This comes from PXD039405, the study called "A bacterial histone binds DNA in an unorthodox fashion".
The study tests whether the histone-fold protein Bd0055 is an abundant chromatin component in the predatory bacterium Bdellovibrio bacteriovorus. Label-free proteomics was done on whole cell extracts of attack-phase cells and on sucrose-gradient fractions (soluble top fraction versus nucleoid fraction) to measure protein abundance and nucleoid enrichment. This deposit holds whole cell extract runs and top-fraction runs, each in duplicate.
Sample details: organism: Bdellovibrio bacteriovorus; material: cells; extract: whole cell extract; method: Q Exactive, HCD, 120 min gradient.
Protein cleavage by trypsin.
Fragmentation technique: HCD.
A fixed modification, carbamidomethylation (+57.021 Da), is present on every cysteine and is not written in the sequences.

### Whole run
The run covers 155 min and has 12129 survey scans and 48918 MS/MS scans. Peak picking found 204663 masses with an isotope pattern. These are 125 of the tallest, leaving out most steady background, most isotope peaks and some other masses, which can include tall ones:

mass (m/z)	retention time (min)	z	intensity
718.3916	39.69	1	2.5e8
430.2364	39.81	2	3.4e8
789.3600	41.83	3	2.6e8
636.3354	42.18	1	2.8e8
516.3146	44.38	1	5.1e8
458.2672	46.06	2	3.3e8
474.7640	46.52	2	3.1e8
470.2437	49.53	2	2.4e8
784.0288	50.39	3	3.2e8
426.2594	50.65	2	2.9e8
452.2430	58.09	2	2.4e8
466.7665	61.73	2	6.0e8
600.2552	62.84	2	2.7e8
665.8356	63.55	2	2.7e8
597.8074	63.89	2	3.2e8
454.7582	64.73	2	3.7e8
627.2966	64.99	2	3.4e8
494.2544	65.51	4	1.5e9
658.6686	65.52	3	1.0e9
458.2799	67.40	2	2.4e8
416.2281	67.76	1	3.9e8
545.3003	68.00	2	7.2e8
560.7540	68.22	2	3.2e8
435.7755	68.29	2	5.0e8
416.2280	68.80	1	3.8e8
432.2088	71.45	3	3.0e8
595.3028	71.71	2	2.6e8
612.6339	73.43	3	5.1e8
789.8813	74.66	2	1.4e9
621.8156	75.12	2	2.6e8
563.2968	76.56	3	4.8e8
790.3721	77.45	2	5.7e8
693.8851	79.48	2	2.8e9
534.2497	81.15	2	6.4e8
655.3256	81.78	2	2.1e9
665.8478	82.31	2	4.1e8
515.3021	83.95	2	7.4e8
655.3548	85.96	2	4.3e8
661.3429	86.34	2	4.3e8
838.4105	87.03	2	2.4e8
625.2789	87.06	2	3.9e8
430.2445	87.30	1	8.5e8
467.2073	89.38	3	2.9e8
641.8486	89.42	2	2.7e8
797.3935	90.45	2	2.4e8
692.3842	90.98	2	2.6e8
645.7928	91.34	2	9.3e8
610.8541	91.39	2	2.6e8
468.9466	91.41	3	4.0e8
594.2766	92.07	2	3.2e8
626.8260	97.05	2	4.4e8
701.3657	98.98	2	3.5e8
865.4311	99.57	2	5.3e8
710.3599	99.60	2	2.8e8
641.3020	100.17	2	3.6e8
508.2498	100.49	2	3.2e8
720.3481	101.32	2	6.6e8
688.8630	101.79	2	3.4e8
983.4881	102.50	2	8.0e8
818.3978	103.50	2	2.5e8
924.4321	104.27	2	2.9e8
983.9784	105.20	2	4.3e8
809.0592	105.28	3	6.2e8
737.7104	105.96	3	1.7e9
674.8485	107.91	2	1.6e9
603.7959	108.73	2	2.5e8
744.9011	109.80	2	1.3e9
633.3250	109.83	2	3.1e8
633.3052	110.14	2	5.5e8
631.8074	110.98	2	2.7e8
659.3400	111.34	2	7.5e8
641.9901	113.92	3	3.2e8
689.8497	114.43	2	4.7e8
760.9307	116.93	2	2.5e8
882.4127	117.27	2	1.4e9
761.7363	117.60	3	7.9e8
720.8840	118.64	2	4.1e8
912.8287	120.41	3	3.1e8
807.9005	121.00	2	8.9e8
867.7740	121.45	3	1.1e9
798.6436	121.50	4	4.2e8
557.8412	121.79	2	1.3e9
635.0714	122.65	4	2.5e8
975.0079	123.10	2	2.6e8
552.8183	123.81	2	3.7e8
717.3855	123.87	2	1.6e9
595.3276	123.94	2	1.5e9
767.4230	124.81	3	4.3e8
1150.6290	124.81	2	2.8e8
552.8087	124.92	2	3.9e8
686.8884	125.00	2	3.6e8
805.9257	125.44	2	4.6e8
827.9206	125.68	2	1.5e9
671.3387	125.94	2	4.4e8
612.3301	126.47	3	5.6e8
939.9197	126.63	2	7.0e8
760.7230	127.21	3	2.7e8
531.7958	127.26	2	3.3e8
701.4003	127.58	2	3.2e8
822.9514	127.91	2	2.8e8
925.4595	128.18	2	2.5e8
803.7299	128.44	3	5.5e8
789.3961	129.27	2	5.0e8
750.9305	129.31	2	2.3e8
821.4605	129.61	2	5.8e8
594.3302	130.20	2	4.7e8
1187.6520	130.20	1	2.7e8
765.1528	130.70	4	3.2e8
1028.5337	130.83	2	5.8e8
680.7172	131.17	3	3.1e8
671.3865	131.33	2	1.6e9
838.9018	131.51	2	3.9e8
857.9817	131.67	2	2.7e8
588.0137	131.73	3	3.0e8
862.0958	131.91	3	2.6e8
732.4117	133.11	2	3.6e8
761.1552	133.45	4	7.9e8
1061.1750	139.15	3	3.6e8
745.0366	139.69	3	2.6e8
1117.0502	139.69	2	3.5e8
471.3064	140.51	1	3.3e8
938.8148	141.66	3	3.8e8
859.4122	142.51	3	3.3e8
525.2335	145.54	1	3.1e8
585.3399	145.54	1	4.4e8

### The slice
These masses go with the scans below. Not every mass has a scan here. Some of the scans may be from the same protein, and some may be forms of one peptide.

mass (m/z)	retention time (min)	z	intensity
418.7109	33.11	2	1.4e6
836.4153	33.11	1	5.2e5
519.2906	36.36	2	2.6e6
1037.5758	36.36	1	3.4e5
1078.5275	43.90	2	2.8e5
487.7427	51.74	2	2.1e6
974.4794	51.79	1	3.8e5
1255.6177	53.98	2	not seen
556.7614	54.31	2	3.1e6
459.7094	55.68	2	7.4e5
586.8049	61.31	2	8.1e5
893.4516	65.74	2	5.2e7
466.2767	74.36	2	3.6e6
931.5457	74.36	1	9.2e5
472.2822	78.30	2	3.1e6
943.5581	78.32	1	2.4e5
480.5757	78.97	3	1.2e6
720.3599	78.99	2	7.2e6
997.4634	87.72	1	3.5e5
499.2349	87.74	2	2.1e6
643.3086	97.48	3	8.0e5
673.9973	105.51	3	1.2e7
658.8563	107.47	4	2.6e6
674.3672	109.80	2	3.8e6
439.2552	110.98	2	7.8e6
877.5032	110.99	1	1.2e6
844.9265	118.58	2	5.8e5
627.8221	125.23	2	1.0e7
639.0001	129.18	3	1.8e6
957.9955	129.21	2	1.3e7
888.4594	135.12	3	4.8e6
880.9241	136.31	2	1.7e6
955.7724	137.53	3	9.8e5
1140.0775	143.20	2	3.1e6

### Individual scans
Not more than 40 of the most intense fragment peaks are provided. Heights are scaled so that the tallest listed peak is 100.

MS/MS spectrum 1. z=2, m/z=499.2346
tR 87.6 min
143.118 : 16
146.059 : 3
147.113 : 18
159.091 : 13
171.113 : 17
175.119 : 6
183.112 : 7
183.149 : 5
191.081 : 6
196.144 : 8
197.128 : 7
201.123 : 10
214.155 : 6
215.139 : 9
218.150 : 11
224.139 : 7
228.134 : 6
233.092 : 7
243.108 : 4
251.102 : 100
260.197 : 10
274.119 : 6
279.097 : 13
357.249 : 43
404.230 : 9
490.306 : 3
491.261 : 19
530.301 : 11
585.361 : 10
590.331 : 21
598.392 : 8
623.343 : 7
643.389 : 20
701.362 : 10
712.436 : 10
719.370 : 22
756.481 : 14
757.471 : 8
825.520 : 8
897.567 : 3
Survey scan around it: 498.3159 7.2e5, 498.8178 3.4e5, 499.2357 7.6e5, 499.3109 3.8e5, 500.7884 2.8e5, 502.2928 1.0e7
Proposed peptide: DYEVSWAK, probability 99%
Source protein: Conserved Two-component response regulator (Bd3451, Q6MHT7)
Fragment assignments:
251.102 → a(2)+
719.370 → y(6)+
590.331 → y(5)+
491.261 → y(4)+
147.113 → y(1)+
159.091 → imm. W
279.097 → b(2)+
218.150 → y(2)+
201.123 → y(2)-NH3+
701.362 → y(6)-H2O+
404.230 → y(3)+
274.119 → internal SW

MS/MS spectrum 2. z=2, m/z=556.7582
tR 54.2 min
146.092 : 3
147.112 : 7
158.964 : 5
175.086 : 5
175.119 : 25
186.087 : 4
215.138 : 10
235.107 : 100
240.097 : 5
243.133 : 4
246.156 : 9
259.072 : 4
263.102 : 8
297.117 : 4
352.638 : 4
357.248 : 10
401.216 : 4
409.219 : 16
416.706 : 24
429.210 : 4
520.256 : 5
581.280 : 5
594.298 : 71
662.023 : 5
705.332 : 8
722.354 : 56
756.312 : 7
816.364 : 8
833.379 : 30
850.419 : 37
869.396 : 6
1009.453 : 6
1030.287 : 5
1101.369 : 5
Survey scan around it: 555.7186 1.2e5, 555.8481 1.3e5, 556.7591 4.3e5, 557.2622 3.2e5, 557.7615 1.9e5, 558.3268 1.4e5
Proposed peptide: DFQQGQYAR, probability 99%
Source protein: FHA domain-containing protein (Bd0473, Q6MQJ3)
Fragment assignments:
235.107 → a(2)+
594.298 → y(5)+
722.354 → y(6)+
850.419 → y(7)+
175.119 → y(1)+
409.219 → y(3)+
246.156 → y(2)+
705.332 → y(6)-NH3+
263.102 → b(2)+
186.087 → internal QG

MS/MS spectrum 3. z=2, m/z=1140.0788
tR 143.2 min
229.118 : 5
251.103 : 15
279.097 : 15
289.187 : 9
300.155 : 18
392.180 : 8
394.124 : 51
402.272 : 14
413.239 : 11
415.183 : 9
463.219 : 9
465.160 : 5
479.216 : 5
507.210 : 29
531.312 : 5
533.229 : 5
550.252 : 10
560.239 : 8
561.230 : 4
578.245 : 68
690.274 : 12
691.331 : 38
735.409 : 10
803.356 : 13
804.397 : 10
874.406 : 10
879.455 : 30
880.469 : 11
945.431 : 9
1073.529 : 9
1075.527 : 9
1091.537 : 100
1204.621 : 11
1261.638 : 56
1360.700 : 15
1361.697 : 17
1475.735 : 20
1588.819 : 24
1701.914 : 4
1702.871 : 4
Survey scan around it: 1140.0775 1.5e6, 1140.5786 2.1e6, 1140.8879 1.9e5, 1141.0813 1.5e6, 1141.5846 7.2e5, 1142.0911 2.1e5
Proposed peptide: DYDLAILDVGLPDGSGFELAAK, probability 99%
Source protein: Conserved Two-component response regulator (Bd3451, Q6MHT7)
Fragment assignments:
1091.537 → y(11)+
578.245 → b(5)+
1261.638 → y(13)+
394.124 → b(3)+
691.331 → b(6)+
879.455 → y(9)+
507.210 → b(4)+
1588.819 → y(16)+
1475.735 → y(15)+
300.155 → internal DLA
1361.697 → y(14)+ iso1
1360.700 → y(14)+
279.097 → b(2)+
251.103 → a(2)+
402.272 → y(4)+
413.239 → internal DLAI
1204.621 → y(12)+
550.252 → a(5)+
735.409 → y(7)+
289.187 → y(3)+
463.219 → internal YDLA
1075.527 → b(10)+
1073.529 → y(11)-H2O+
560.239 → b(5)-H2O+
392.180 → internal YDL
479.216 → a(4)+
531.312 → y(5)+
229.118 → internal DL
561.230 → internal PDGSGF
1701.914 → y(17)+

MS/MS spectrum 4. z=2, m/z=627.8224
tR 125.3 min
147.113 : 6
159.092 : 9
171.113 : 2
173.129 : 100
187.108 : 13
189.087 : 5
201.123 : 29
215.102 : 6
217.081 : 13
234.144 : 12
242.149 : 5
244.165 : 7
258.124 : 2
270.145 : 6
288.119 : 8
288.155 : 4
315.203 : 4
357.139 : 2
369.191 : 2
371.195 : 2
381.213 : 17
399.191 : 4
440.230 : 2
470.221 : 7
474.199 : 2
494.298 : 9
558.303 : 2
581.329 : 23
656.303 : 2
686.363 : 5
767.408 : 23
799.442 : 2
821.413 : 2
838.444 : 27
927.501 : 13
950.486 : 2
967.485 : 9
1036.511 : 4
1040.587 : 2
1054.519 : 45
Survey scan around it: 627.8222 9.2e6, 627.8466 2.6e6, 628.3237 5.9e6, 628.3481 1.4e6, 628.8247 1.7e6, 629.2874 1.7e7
Proposed peptide: SLSEAWSLFSK, probability 99%
Source protein: Conserved Two-component response regulator (Bd3451, Q6MHT7)
Fragment assignments:
173.129 → a(2)+
1054.519 → y(9)+
201.123 → b(2)+
838.444 → y(7)+
581.329 → y(5)+
767.408 → y(6)+
381.213 → y(3)+
217.081 → internal SE
234.144 → y(2)+
494.298 → y(4)+
967.485 → y(8)+
159.092 → imm. W
288.119 → internal SEA
470.221 → b(5)-H2O+
147.113 → y(1)+
270.145 → b(3)-H2O+
189.087 → internal SE-CO
1036.511 → y(9)-H2O+
288.155 → b(3)+
399.191 → b(4)-H2O+
258.124 → internal AW
821.413 → y(7)-NH3+
656.303 → b(6)-H2O+
474.199 → internal SEAW
Further peaks fit a co-eluting peptide: DVIGAIQGWAPK/2 at m/z 627.85, with b(2)+ 215.102, y(2)+ 244.165, y(3)+ 315.203, y(5)+ 558.303, y(6)+ 686.363, y(7)+ 799.442, y(9)+ 927.501, y(10)+ 1040.587

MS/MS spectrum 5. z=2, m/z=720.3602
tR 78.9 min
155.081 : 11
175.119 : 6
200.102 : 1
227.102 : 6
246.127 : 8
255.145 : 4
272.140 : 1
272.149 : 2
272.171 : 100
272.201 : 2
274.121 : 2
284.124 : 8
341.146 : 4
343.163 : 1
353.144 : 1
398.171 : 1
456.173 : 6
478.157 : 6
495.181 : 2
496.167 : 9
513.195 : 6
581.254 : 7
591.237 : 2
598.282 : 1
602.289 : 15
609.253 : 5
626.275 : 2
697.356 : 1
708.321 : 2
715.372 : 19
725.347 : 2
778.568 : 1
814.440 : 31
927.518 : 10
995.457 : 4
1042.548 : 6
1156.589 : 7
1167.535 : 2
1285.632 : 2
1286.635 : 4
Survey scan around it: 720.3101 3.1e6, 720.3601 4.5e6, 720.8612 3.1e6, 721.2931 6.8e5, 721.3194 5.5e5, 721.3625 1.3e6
Proposed peptide: GPENDIVLSQDPR, probability 99%
Source protein: FHA domain-containing protein (Bd0473, Q6MQJ3)
Fragment assignments:
272.171 → y(2)+
814.440 → y(7)+
715.372 → y(6)+
602.289 → y(5)+
155.081 → b(2)+
927.518 → y(8)+
496.167 → b(5)-NH3+
284.124 → b(3)+
1156.589 → y(10)+
175.119 → y(1)+
1042.548 → y(9)+
513.195 → b(5)+
227.102 → internal PE
456.173 → internal PEND
609.253 → b(6)-NH3+
255.145 → y(2)-NH3+
341.146 → internal PEN
708.321 → b(7)-NH3+
725.347 → b(7)+
1285.632 → y(11)+
495.181 → b(5)-H2O+
626.275 → b(6)+
697.356 → y(6)-H2O+
343.163 → internal NDI
398.171 → b(4)+
598.282 → a(6)+

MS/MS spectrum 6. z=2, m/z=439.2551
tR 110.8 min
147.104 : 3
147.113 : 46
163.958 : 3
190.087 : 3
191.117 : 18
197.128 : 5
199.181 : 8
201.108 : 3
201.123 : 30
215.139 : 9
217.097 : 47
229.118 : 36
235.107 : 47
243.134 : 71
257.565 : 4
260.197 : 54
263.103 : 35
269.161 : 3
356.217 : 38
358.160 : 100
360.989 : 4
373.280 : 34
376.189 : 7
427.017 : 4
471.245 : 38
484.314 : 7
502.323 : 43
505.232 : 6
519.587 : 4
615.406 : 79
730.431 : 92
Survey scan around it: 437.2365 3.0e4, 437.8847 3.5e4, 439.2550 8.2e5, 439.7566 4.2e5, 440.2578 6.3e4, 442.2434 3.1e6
Proposed peptide: FDIEIIK, probability 99%
Source protein: FHA domain-containing protein (Bd0473, Q6MQJ3)
Fragment assignments:
358.160 → internal DIE
730.431 → y(6)+
615.406 → y(5)+
243.134 → internal IE
260.197 → y(2)+
235.107 → a(2)+
147.113 → y(1)+
502.323 → y(4)+
471.245 → internal DIEI
356.217 → internal IEI
229.118 → internal DI
263.103 → b(2)+
373.280 → y(3)+
201.123 → internal DI-CO
215.139 → internal IE-CO
484.314 → y(4)-H2O+
376.189 → b(3)+
505.232 → b(4)+

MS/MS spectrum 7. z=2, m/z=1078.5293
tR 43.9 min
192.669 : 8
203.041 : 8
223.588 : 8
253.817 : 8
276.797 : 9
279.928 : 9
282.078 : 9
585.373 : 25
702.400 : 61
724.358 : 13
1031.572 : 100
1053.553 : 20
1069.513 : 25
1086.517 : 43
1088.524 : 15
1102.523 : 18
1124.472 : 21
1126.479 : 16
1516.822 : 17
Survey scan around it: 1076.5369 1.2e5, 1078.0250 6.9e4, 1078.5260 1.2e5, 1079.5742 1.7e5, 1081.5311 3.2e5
Proposed peptide: not identified

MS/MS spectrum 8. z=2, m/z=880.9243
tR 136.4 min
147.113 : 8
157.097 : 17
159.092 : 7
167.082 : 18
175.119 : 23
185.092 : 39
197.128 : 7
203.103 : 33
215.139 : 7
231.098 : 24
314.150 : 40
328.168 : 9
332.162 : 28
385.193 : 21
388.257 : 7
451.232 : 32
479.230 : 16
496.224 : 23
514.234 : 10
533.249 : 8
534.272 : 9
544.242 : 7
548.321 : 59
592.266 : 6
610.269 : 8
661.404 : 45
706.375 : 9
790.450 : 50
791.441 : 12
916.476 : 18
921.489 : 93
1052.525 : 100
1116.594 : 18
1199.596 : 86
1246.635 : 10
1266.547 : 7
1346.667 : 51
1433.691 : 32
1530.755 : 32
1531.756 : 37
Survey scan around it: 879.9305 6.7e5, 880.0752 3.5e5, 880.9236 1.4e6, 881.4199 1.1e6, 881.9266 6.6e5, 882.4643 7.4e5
Proposed peptide: TEPSFFMMELPIYR, probability 99%
Source protein: Ferrous iron transport protein B (feoB, Q6MLY6)
Fragment assignments:
1052.525 → y(8)+
921.489 → y(7)+
1199.596 → y(9)+
548.321 → y(4)+
1346.667 → y(10)+
790.450 → y(6)+
661.404 → y(5)+
314.150 → internal PSF-H2O
185.092 → internal PS
1531.756 → y(12)+ iso1
203.103 → a(2)+
1530.755 → y(12)+
1433.691 → y(11)+
332.162 → internal PSF
231.098 → b(2)+
175.119 → y(1)+
167.082 → internal PS-H2O
157.097 → internal PS-CO
479.230 → internal PSFF
610.269 → internal PSFFM
544.242 → b(5)-H2O+

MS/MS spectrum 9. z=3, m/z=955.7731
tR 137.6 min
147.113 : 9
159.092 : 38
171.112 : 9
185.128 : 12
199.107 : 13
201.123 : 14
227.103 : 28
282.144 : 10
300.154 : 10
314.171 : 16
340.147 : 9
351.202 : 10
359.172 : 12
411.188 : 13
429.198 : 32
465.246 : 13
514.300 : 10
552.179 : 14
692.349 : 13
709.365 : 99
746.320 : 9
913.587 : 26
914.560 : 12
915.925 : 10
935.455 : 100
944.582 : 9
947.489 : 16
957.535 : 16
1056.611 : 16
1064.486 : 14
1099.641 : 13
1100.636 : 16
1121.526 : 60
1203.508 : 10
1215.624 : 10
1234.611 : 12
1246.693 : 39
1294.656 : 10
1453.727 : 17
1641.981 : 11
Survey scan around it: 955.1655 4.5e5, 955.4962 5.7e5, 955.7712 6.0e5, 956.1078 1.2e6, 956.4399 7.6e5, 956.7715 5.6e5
Proposed peptide: LAEMDWSSPWPTTEIGEPEPFNFGK, probability 98%
Source protein: Uncharacterized protein (Bd0929, Q6MPC8)
Fragment assignments:
935.455 → y(8)+
709.365 → y(6)+
1121.526 → y(10)+
159.092 → imm. W
429.198 → internal PTTE
227.103 → internal EP
314.171 → b(3)+
1064.486 → y(9)+
465.246 → y(4)+
692.349 → y(6)-NH3+
411.188 → y(7)-NH3++
199.107 → internal PT
1234.611 → y(11)+
185.128 → b(2)+
359.172 → internal PFN
915.925 → y(16)-H2O++
1203.508 → b(10)+
300.154 → internal PTT
351.202 → y(3)+
282.144 → internal PTT-H2O
171.112 → internal IG
147.113 → y(1)+
746.320 → b(6)+

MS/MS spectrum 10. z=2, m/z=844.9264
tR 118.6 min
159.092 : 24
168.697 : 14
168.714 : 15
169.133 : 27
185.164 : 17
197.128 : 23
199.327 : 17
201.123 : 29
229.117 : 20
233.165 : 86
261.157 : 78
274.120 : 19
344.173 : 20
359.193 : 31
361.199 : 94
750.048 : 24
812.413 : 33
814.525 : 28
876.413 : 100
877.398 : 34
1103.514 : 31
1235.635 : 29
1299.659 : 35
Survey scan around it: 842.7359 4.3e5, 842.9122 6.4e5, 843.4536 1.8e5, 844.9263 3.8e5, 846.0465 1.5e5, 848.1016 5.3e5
Proposed peptide: FIEPVVQPM(+15.99)GVDWR, probability 90%
Source protein: Ferrous iron transport protein B (feoB, Q6MLY6)
Fragment assignments:
876.413 → y(7)+
361.199 → y(2)+
233.165 → a(2)+
261.157 → b(2)+
1299.659 → y(11)+
1103.514 → y(9)+
169.133 → internal PV-CO
159.092 → imm. W
197.128 → internal PV
344.173 → y(2)-NH3+

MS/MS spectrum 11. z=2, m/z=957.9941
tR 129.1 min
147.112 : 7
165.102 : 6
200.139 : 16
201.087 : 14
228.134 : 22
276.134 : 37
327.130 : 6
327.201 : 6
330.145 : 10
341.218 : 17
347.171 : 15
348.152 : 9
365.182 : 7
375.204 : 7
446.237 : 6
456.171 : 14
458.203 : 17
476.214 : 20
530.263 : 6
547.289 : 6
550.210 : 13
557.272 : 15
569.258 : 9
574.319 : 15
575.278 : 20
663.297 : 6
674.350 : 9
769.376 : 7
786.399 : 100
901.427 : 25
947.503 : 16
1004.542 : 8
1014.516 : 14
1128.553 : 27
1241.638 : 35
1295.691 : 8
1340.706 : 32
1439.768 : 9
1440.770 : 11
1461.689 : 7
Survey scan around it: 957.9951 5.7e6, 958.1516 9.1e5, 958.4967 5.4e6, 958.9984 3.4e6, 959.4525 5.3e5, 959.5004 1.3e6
Proposed peptide: EAFQVVLNLDPDNELAK, probability 99%
Source protein: FHA domain-containing protein (Bd0473, Q6MQJ3)
Fragment assignments:
786.399 → y(7)+
276.134 → internal FQ
1241.638 → y(11)+
1340.706 → y(12)+
1128.553 → y(10)+
901.427 → y(8)+
228.134 → internal QV
575.278 → b(5)+
476.214 → b(4)+
341.218 → internal LNL
458.203 → b(4)-H2O+
200.139 → y(2)-H2O+
574.319 → y(5)+
557.272 → b(5)-H2O+
347.171 → internal AFQ
201.087 → b(2)+
1014.516 → y(9)+
456.171 → internal PDNE
1440.770 → y(13)+ iso1
330.145 → b(3)-H2O+
569.258 → internal PDNEL
674.350 → b(6)+
348.152 → b(3)+
1439.768 → y(13)+
375.204 → internal FQV
769.376 → y(7)-NH3+
147.112 → y(1)+
327.201 → internal QVV
446.237 → internal AFQV
547.289 → a(5)+
327.130 → internal PDN

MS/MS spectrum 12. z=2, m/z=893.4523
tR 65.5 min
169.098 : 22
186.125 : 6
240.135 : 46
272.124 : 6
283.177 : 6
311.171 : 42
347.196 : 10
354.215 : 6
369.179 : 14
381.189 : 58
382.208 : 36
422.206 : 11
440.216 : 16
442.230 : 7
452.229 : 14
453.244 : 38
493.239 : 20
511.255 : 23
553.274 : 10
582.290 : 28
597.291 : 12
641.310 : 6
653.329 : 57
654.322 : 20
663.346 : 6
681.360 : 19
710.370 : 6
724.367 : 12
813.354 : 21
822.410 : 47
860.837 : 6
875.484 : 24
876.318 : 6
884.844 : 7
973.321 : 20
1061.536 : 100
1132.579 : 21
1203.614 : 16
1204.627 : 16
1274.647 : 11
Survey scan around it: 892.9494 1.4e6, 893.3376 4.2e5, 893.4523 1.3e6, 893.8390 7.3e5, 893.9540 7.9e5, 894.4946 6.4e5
Proposed peptide: unknown

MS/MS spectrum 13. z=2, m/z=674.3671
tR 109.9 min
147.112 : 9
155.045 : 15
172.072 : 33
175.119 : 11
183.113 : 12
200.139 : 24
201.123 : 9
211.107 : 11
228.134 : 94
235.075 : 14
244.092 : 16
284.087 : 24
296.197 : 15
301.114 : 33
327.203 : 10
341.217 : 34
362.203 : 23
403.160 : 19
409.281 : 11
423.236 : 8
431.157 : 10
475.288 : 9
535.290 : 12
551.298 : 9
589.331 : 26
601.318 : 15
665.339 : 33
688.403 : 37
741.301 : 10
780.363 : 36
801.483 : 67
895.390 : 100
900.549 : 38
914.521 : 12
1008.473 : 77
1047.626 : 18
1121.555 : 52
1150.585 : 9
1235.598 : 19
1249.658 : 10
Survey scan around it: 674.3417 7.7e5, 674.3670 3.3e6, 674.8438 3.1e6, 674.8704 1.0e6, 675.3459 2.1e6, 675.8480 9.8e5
Proposed peptide: GNEFVLVNLSQK, probability 99%
Source protein: FHA domain-containing protein (Bd0473, Q6MQJ3)
Fragment assignments:
801.483 → y(7)+
900.549 → y(8)+
688.403 → y(6)+
301.114 → b(3)+
172.072 → b(2)+
589.331 → y(5)+
284.087 → b(3)-NH3+
362.203 → y(3)+
1047.626 → y(9)+
155.045 → b(2)-NH3+
431.157 → b(4)-NH3+
327.203 → internal LVN
475.288 → y(4)+
147.112 → y(1)+
Further peaks fit a co-eluting peptide: INLLDDNQFTR/2 at m/z 674.85, with y(1)+ 175.119, b(2)+ 228.134, b(3)+ 341.217, y(3)+ 423.236, y(5)+ 665.339, y(6)+ 780.363, y(7)+ 895.390, y(8)+ 1008.473, y(9)+ 1121.555, y(10)+ 1235.598

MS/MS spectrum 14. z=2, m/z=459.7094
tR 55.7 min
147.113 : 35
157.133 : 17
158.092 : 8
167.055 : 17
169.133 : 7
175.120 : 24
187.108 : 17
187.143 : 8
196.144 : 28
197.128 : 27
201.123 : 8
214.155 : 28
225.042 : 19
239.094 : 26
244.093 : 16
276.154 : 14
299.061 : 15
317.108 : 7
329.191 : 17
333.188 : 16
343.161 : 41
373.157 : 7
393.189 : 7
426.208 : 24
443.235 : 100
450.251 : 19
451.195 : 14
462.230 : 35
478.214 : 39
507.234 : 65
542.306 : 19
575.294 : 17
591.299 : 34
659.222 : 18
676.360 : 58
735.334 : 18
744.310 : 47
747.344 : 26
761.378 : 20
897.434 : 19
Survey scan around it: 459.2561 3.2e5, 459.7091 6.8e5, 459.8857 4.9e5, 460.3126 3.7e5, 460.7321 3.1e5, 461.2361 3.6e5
Proposed peptide: not identified

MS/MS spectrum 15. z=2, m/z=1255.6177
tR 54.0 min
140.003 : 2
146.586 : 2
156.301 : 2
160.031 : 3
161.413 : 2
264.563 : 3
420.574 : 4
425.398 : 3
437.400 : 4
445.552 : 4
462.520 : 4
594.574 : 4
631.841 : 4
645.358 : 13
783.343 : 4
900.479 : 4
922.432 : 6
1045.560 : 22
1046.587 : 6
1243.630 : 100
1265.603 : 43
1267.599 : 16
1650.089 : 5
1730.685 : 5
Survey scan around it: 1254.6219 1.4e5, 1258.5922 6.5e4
Proposed peptide: none found

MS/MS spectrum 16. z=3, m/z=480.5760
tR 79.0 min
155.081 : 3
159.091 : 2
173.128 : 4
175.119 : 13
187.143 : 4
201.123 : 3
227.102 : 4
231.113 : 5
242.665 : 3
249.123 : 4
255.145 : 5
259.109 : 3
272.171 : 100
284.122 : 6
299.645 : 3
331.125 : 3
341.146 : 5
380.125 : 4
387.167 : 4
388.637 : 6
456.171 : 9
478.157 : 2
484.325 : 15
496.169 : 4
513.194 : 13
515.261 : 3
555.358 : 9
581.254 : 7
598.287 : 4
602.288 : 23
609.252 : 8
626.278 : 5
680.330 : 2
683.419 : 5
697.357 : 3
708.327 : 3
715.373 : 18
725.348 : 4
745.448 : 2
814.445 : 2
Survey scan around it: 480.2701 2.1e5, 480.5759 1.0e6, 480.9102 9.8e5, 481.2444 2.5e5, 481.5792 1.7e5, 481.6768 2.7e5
The same neutral mass as scan 5, in a different charge state and at about the same time. The peaks in common include that scan's b(5)+, b(6)+, b(7)+, y(1)+, y(2)+, y(5)+, y(6)+ and y(7)+.
Proposed peptide: GPENDIVLSQDPR, probability 99%
Source protein: FHA domain-containing protein (Bd0473, Q6MQJ3)
Fragment assignments:
272.171 → y(2)+
602.288 → y(5)+
715.373 → y(6)+
513.194 → b(5)+
175.119 → y(1)+
456.171 → internal PEND
609.252 → b(6)-NH3+
284.122 → b(3)+
626.278 → b(6)+
341.146 → internal PEN
255.145 → y(2)-NH3+
725.348 → b(7)+
496.169 → b(5)-NH3+
227.102 → internal PE
173.128 → internal LS-CO
598.287 → a(6)+
155.081 → b(2)+
697.357 → y(6)-H2O+
201.123 → internal LS
515.261 → y(4)+
331.125 → internal SQD
814.445 → y(7)+

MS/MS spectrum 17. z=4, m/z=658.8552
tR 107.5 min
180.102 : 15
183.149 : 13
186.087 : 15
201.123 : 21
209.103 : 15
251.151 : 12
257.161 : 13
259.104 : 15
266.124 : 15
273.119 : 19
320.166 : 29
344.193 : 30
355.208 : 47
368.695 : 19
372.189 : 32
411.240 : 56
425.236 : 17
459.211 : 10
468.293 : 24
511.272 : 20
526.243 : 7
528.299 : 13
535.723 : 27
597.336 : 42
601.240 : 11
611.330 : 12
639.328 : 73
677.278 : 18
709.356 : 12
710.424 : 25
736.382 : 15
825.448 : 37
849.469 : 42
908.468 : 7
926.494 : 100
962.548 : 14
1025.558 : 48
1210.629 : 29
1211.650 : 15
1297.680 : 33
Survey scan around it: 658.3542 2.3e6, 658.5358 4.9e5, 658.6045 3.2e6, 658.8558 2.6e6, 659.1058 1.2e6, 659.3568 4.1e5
Proposed peptide: no peptide assigned

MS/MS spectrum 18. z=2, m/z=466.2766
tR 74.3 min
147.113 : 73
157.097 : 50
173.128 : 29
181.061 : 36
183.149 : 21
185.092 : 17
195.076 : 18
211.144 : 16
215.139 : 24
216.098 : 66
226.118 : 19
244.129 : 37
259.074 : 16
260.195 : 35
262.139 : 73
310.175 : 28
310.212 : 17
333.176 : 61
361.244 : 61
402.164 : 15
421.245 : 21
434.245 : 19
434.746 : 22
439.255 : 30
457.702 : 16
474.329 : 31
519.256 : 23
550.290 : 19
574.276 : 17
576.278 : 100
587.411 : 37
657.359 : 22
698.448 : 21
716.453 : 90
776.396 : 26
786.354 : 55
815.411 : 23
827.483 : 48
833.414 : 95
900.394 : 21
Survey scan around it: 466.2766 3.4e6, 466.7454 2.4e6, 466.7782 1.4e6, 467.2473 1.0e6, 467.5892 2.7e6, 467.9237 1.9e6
Proposed peptide: SQELLTIK, probability 99%
Source protein: FHA domain-containing protein (Bd0473, Q6MQJ3)
Fragment assignments:
716.453 → y(6)+
147.113 → y(1)+
216.098 → b(2)+
361.244 → y(3)+
827.483 → y(7)-NH3+
587.411 → y(5)+
260.195 → y(2)+
474.329 → y(4)+
698.448 → y(6)-H2O+

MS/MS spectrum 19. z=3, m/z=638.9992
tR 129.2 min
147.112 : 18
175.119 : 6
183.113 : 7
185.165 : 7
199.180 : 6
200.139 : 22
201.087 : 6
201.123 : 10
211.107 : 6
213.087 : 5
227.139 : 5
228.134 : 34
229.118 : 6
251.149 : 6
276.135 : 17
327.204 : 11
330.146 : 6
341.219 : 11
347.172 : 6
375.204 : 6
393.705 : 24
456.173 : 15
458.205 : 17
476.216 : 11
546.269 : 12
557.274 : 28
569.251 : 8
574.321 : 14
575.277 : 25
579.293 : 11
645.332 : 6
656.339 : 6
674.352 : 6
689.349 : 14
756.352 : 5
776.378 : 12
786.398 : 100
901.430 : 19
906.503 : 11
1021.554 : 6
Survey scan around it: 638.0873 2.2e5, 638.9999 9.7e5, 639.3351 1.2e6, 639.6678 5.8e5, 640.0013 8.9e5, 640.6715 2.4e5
Same neutral mass as scan 11, at another charge and at about the same time. Recurring here: that scan's b(2)+, b(4)+, b(5)+, b(6)+, y(1)+, y(5)+, y(7)+ and y(8)+.
Proposed peptide: EAFQVVLNLDPDNELAK, probability 99%
Source protein: FHA domain-containing protein (Bd0473, Q6MQJ3)
Fragment assignments:
786.398 → y(7)+
228.134 → internal QV
557.274 → b(5)-H2O+
575.277 → b(5)+
393.705 → y(7)++
200.139 → y(2)-H2O+
901.430 → y(8)+
147.112 → y(1)+
458.205 → b(4)-H2O+
276.135 → internal FQ
456.173 → internal PDNE
574.321 → y(5)+
689.349 → y(6)+
327.204 → internal QVV
341.219 → internal LNL
476.216 → b(4)+
201.123 → y(2)-NH3+
674.352 → b(6)+
330.146 → b(3)-H2O+
201.087 → b(2)+
229.118 → internal LD
347.172 → internal AFQ
656.339 → b(6)-H2O+
375.204 → internal FQV
213.087 → internal DP

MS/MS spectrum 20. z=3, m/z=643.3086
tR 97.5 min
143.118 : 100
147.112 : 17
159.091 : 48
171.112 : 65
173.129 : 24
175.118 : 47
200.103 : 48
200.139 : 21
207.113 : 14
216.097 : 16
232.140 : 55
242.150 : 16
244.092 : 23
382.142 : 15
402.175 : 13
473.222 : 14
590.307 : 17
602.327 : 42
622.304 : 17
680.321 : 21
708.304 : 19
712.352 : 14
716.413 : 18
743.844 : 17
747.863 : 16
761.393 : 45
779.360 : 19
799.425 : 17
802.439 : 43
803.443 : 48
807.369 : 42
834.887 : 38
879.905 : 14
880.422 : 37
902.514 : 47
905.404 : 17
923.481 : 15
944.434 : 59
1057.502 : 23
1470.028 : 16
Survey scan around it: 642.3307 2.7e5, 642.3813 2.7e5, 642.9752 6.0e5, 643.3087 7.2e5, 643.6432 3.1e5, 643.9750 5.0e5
Proposed peptide: AVAQAGADWIHVDVM(+15.99)DGR selected as M+1, probability 85%
Source protein: Ribulose-phosphate 3-epimerase (rpe, Q6MJL8)
Fragment assignments:
143.118 → a(2)+
171.112 → b(2)+
944.434 → y(8)+
232.140 → y(2)+
200.103 → internal AQ
159.091 → imm. W
175.118 → y(1)+
807.369 → y(7)+
834.887 → y(15)-NH3++
244.092 → internal GAD
1057.502 → y(9)+
779.360 → y(14)++
708.304 → y(6)+
743.844 → y(13)++
622.304 → y(10)++
242.150 → b(3)+

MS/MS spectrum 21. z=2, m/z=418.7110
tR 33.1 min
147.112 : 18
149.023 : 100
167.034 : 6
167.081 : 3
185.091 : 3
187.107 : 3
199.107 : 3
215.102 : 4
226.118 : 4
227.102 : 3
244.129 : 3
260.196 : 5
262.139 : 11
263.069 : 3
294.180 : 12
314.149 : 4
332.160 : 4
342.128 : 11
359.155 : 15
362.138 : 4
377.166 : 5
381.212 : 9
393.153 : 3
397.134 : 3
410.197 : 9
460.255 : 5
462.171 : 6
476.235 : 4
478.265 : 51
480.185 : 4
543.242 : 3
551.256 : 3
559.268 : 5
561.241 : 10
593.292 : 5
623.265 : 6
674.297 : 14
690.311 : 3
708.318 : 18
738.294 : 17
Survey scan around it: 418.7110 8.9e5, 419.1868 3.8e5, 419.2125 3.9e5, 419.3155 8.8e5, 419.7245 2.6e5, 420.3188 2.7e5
Proposed peptide: KDDPSFK, probability 99%
Source protein: FHA domain-containing protein (Bd0473, Q6MQJ3)
Fragment assignments:
478.265 → y(4)+
147.112 → y(1)+
708.318 → y(6)+
359.155 → b(3)+
294.180 → y(2)+
342.128 → b(3)-NH3+
410.197 → p-NH3++
381.212 → y(3)+
460.255 → y(4)-H2O+
593.292 → y(5)+
314.149 → internal PSF-H2O
226.118 → b(2)-H2O+
332.160 → internal PSF
227.102 → b(2)-NH3+
185.091 → internal PS
543.242 → b(5)+
167.081 → internal PS-H2O
244.129 → b(2)+
690.311 → b(6)+

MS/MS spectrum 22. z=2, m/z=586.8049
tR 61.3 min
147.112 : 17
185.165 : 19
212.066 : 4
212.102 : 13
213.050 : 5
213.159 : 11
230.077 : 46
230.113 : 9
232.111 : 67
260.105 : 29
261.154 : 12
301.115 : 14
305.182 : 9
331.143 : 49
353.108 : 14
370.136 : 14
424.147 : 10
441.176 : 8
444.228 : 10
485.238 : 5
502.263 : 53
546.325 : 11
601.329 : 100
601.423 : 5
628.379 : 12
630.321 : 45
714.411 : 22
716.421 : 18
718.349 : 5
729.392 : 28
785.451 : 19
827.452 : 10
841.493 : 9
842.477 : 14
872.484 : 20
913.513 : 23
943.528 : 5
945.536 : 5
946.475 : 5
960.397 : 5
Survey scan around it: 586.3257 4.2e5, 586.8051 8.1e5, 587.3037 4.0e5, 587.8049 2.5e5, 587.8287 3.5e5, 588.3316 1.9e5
Proposed peptide: DNASALPGSVGGK, probability 90%
Source protein: Putative UVB-resistance protein (Bd2486, Q6MKB8)
Fragment assignments:
601.329 → y(7)+
230.077 → b(2)+
714.411 → y(8)+
872.484 → y(10)+
785.451 → y(9)+
147.112 → y(1)+
370.136 → b(4)-H2O+
301.115 → b(3)+
212.102 → internal ASA-H2O
261.154 → y(3)+
230.113 → internal ASA
441.176 → b(5)-H2O+
943.528 → y(11)+
213.050 → b(2)-NH3+
212.066 → b(2)-H2O+
Further peaks fit a co-eluting peptide: CVALVGAPNSGK/2 at m/z 586.81, with b(2)+ 260.105, b(3)+ 331.143, b(4)+ 444.228, y(5)+ 502.263, y(7)+ 630.321, y(8)+ 729.392, y(9)+ 842.477, y(10)+ 913.513

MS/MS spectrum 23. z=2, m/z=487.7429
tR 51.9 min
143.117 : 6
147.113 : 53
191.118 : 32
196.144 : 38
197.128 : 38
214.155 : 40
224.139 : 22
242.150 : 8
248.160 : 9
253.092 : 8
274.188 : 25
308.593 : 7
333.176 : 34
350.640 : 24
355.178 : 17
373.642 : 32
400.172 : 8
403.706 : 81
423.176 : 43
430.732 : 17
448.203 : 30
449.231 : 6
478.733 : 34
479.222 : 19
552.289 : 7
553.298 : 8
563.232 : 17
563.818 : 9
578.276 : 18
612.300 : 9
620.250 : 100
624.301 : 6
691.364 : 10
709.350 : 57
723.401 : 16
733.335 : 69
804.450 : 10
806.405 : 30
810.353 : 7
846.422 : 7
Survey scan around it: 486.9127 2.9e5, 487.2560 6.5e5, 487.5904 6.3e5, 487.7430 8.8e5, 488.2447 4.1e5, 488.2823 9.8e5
Proposed peptide: QLLGDDGEK, probability 99%
Source protein: Conserved Two-component response regulator (Bd3451, Q6MHT7)
Fragment assignments:
620.250 → y(6)+
733.335 → y(7)+
147.113 → y(1)+
214.155 → a(2)+
478.733 → p-H2O++
333.176 → y(3)+
448.203 → y(4)+
224.139 → b(2)-H2O+
563.232 → y(5)+
242.150 → b(2)+
810.353 → b(8)-H2O+
846.422 → y(8)+
624.301 → b(6)-H2O+

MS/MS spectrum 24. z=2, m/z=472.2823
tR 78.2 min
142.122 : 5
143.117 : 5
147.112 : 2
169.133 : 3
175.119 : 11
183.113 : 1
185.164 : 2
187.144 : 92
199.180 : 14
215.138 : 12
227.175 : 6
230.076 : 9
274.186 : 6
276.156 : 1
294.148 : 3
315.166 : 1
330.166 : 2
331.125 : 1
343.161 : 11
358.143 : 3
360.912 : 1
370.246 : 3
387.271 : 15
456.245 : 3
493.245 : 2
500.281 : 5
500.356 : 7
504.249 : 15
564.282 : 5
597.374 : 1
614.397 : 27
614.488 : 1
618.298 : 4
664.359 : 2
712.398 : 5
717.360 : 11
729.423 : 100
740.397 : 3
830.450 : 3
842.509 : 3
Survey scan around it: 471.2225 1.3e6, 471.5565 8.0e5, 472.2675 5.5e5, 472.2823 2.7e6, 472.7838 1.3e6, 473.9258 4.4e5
Proposed peptide: TIDNIIVR, probability 99%
Source protein: Conserved Two-component response regulator (Bd3451, Q6MHT7)
Fragment assignments:
729.423 → y(6)+
187.144 → a(2)+
614.397 → y(5)+
387.271 → y(3)+
199.180 → internal II-CO
215.138 → b(2)+
175.119 → y(1)+
343.161 → internal IDN
230.076 → internal DN
500.356 → y(4)+
274.186 → y(2)+
227.175 → internal II
712.398 → y(6)-NH3+
842.509 → y(7)+
370.246 → y(3)-NH3+
456.245 → internal IDNI
330.166 → b(3)+
597.374 → y(5)-NH3+

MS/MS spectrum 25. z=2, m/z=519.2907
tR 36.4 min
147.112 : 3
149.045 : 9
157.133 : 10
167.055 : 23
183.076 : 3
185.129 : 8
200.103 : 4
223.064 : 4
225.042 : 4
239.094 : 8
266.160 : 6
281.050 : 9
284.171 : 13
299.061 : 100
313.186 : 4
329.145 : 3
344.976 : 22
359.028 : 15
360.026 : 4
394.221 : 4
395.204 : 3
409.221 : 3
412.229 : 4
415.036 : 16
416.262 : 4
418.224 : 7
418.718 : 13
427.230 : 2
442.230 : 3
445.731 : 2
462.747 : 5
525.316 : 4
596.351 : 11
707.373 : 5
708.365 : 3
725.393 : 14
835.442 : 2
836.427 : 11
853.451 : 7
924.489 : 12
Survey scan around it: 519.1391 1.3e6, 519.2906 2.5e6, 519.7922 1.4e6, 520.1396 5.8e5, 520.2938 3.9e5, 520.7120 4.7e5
Proposed peptide: IAQEALQHK, probability 99%
Source protein: Ferrous iron transport protein B (feoB, Q6MLY6)
Fragment assignments:
725.393 → y(6)+
418.718 → y(7)-NH3++
284.171 → y(2)+
924.489 → y(8)+
596.351 → y(5)+
836.427 → y(7)-NH3+
157.133 → a(2)+
185.129 → b(2)+
418.224 → y(7)-H2O++
853.451 → y(7)+
266.160 → y(2)-H2O+
462.747 → y(8)++
412.229 → y(3)+
525.316 → y(4)+
313.186 → b(3)+
394.221 → y(3)-H2O+
395.204 → y(3)-NH3+
147.112 → y(1)+
708.365 → y(6)-NH3+
329.145 → internal AQE
442.230 → b(4)+
835.442 → y(7)-H2O+
427.230 → y(7)++

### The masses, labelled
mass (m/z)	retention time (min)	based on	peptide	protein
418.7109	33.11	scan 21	KDDPSFK	FHA domain-containing protein (Q6MQJ3)
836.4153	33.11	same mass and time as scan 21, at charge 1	KDDPSFK	FHA domain-containing protein (Q6MQJ3)
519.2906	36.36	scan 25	IAQEALQHK	feoB
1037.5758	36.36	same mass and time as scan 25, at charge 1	IAQEALQHK	feoB
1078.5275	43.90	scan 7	unknown	-
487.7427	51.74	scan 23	QLLGDDGEK	Conserved Two-component response regulator (Q6MHT7)
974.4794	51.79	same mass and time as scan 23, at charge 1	QLLGDDGEK	Conserved Two-component response regulator (Q6MHT7)
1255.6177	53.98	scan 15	unknown	-
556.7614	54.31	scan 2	DFQQGQYAR	FHA domain-containing protein (Q6MQJ3)
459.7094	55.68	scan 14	unknown	-
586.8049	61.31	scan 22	DNASALPGSVGGK	Putative UVB-resistance protein (Q6MKB8)
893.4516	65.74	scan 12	unknown	-
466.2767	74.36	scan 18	SQELLTIK	FHA domain-containing protein (Q6MQJ3)
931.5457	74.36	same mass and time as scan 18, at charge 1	SQELLTIK	FHA domain-containing protein (Q6MQJ3)
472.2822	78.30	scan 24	TIDNIIVR	Conserved Two-component response regulator (Q6MHT7)
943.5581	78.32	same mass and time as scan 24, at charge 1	TIDNIIVR	Conserved Two-component response regulator (Q6MHT7)
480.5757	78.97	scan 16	GPENDIVLSQDPR	FHA domain-containing protein (Q6MQJ3)
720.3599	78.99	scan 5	GPENDIVLSQDPR	FHA domain-containing protein (Q6MQJ3)
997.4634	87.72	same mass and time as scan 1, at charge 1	DYEVSWAK	Conserved Two-component response regulator (Q6MHT7)
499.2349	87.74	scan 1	DYEVSWAK	Conserved Two-component response regulator (Q6MHT7)
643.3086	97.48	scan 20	AVAQAGADWIHVDVM(+15.99)DGR selected as M+1	rpe
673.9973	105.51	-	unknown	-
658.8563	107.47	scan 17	unknown	-
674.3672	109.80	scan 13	GNEFVLVNLSQK	FHA domain-containing protein (Q6MQJ3)
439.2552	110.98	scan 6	FDIEIIK	FHA domain-containing protein (Q6MQJ3)
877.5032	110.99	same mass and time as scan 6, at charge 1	FDIEIIK	FHA domain-containing protein (Q6MQJ3)
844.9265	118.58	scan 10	FIEPVVQPM(+15.99)GVDWR	feoB
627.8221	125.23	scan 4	SLSEAWSLFSK	Conserved Two-component response regulator (Q6MHT7)
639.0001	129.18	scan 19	EAFQVVLNLDPDNELAK	FHA domain-containing protein (Q6MQJ3)
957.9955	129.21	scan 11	EAFQVVLNLDPDNELAK	FHA domain-containing protein (Q6MQJ3)
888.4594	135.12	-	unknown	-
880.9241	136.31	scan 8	TEPSFFMMELPIYR	feoB
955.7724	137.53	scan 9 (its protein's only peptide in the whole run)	LAEMDWSSPWPTTEIGEPEPFNFGK	Uncharacterized protein (Q6MPC8) (rests on one peptide)
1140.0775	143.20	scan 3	DYDLAILDVGLPDGSGFELAAK	Conserved Two-component response regulator (Q6MHT7)

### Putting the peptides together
- Scans 1, 3, 4, 23 and 24: 5 peptides of Conserved Two-component response regulator (Bd3451, Q6MHT7). These scans cover residues 24-42, 45-66, 188-195 and 198-206 of its 224 residues.
- Scans 2, 5, 6, 11, 13, 16, 18, 19 and 21: 7 peptides of FHA domain-containing protein (Bd0473, Q6MQJ3). These scans cover residues 13-19, 39-51, 63-74, 259-266, 288-296, 299-315 and 363-369 of its 386 residues.
- Scans 8, 10 and 25: 3 peptides of Ferrous iron transport protein B (feoB, Q6MLY6). These scans cover residues 203-211, 434-447 and 509-522 of its 638 residues.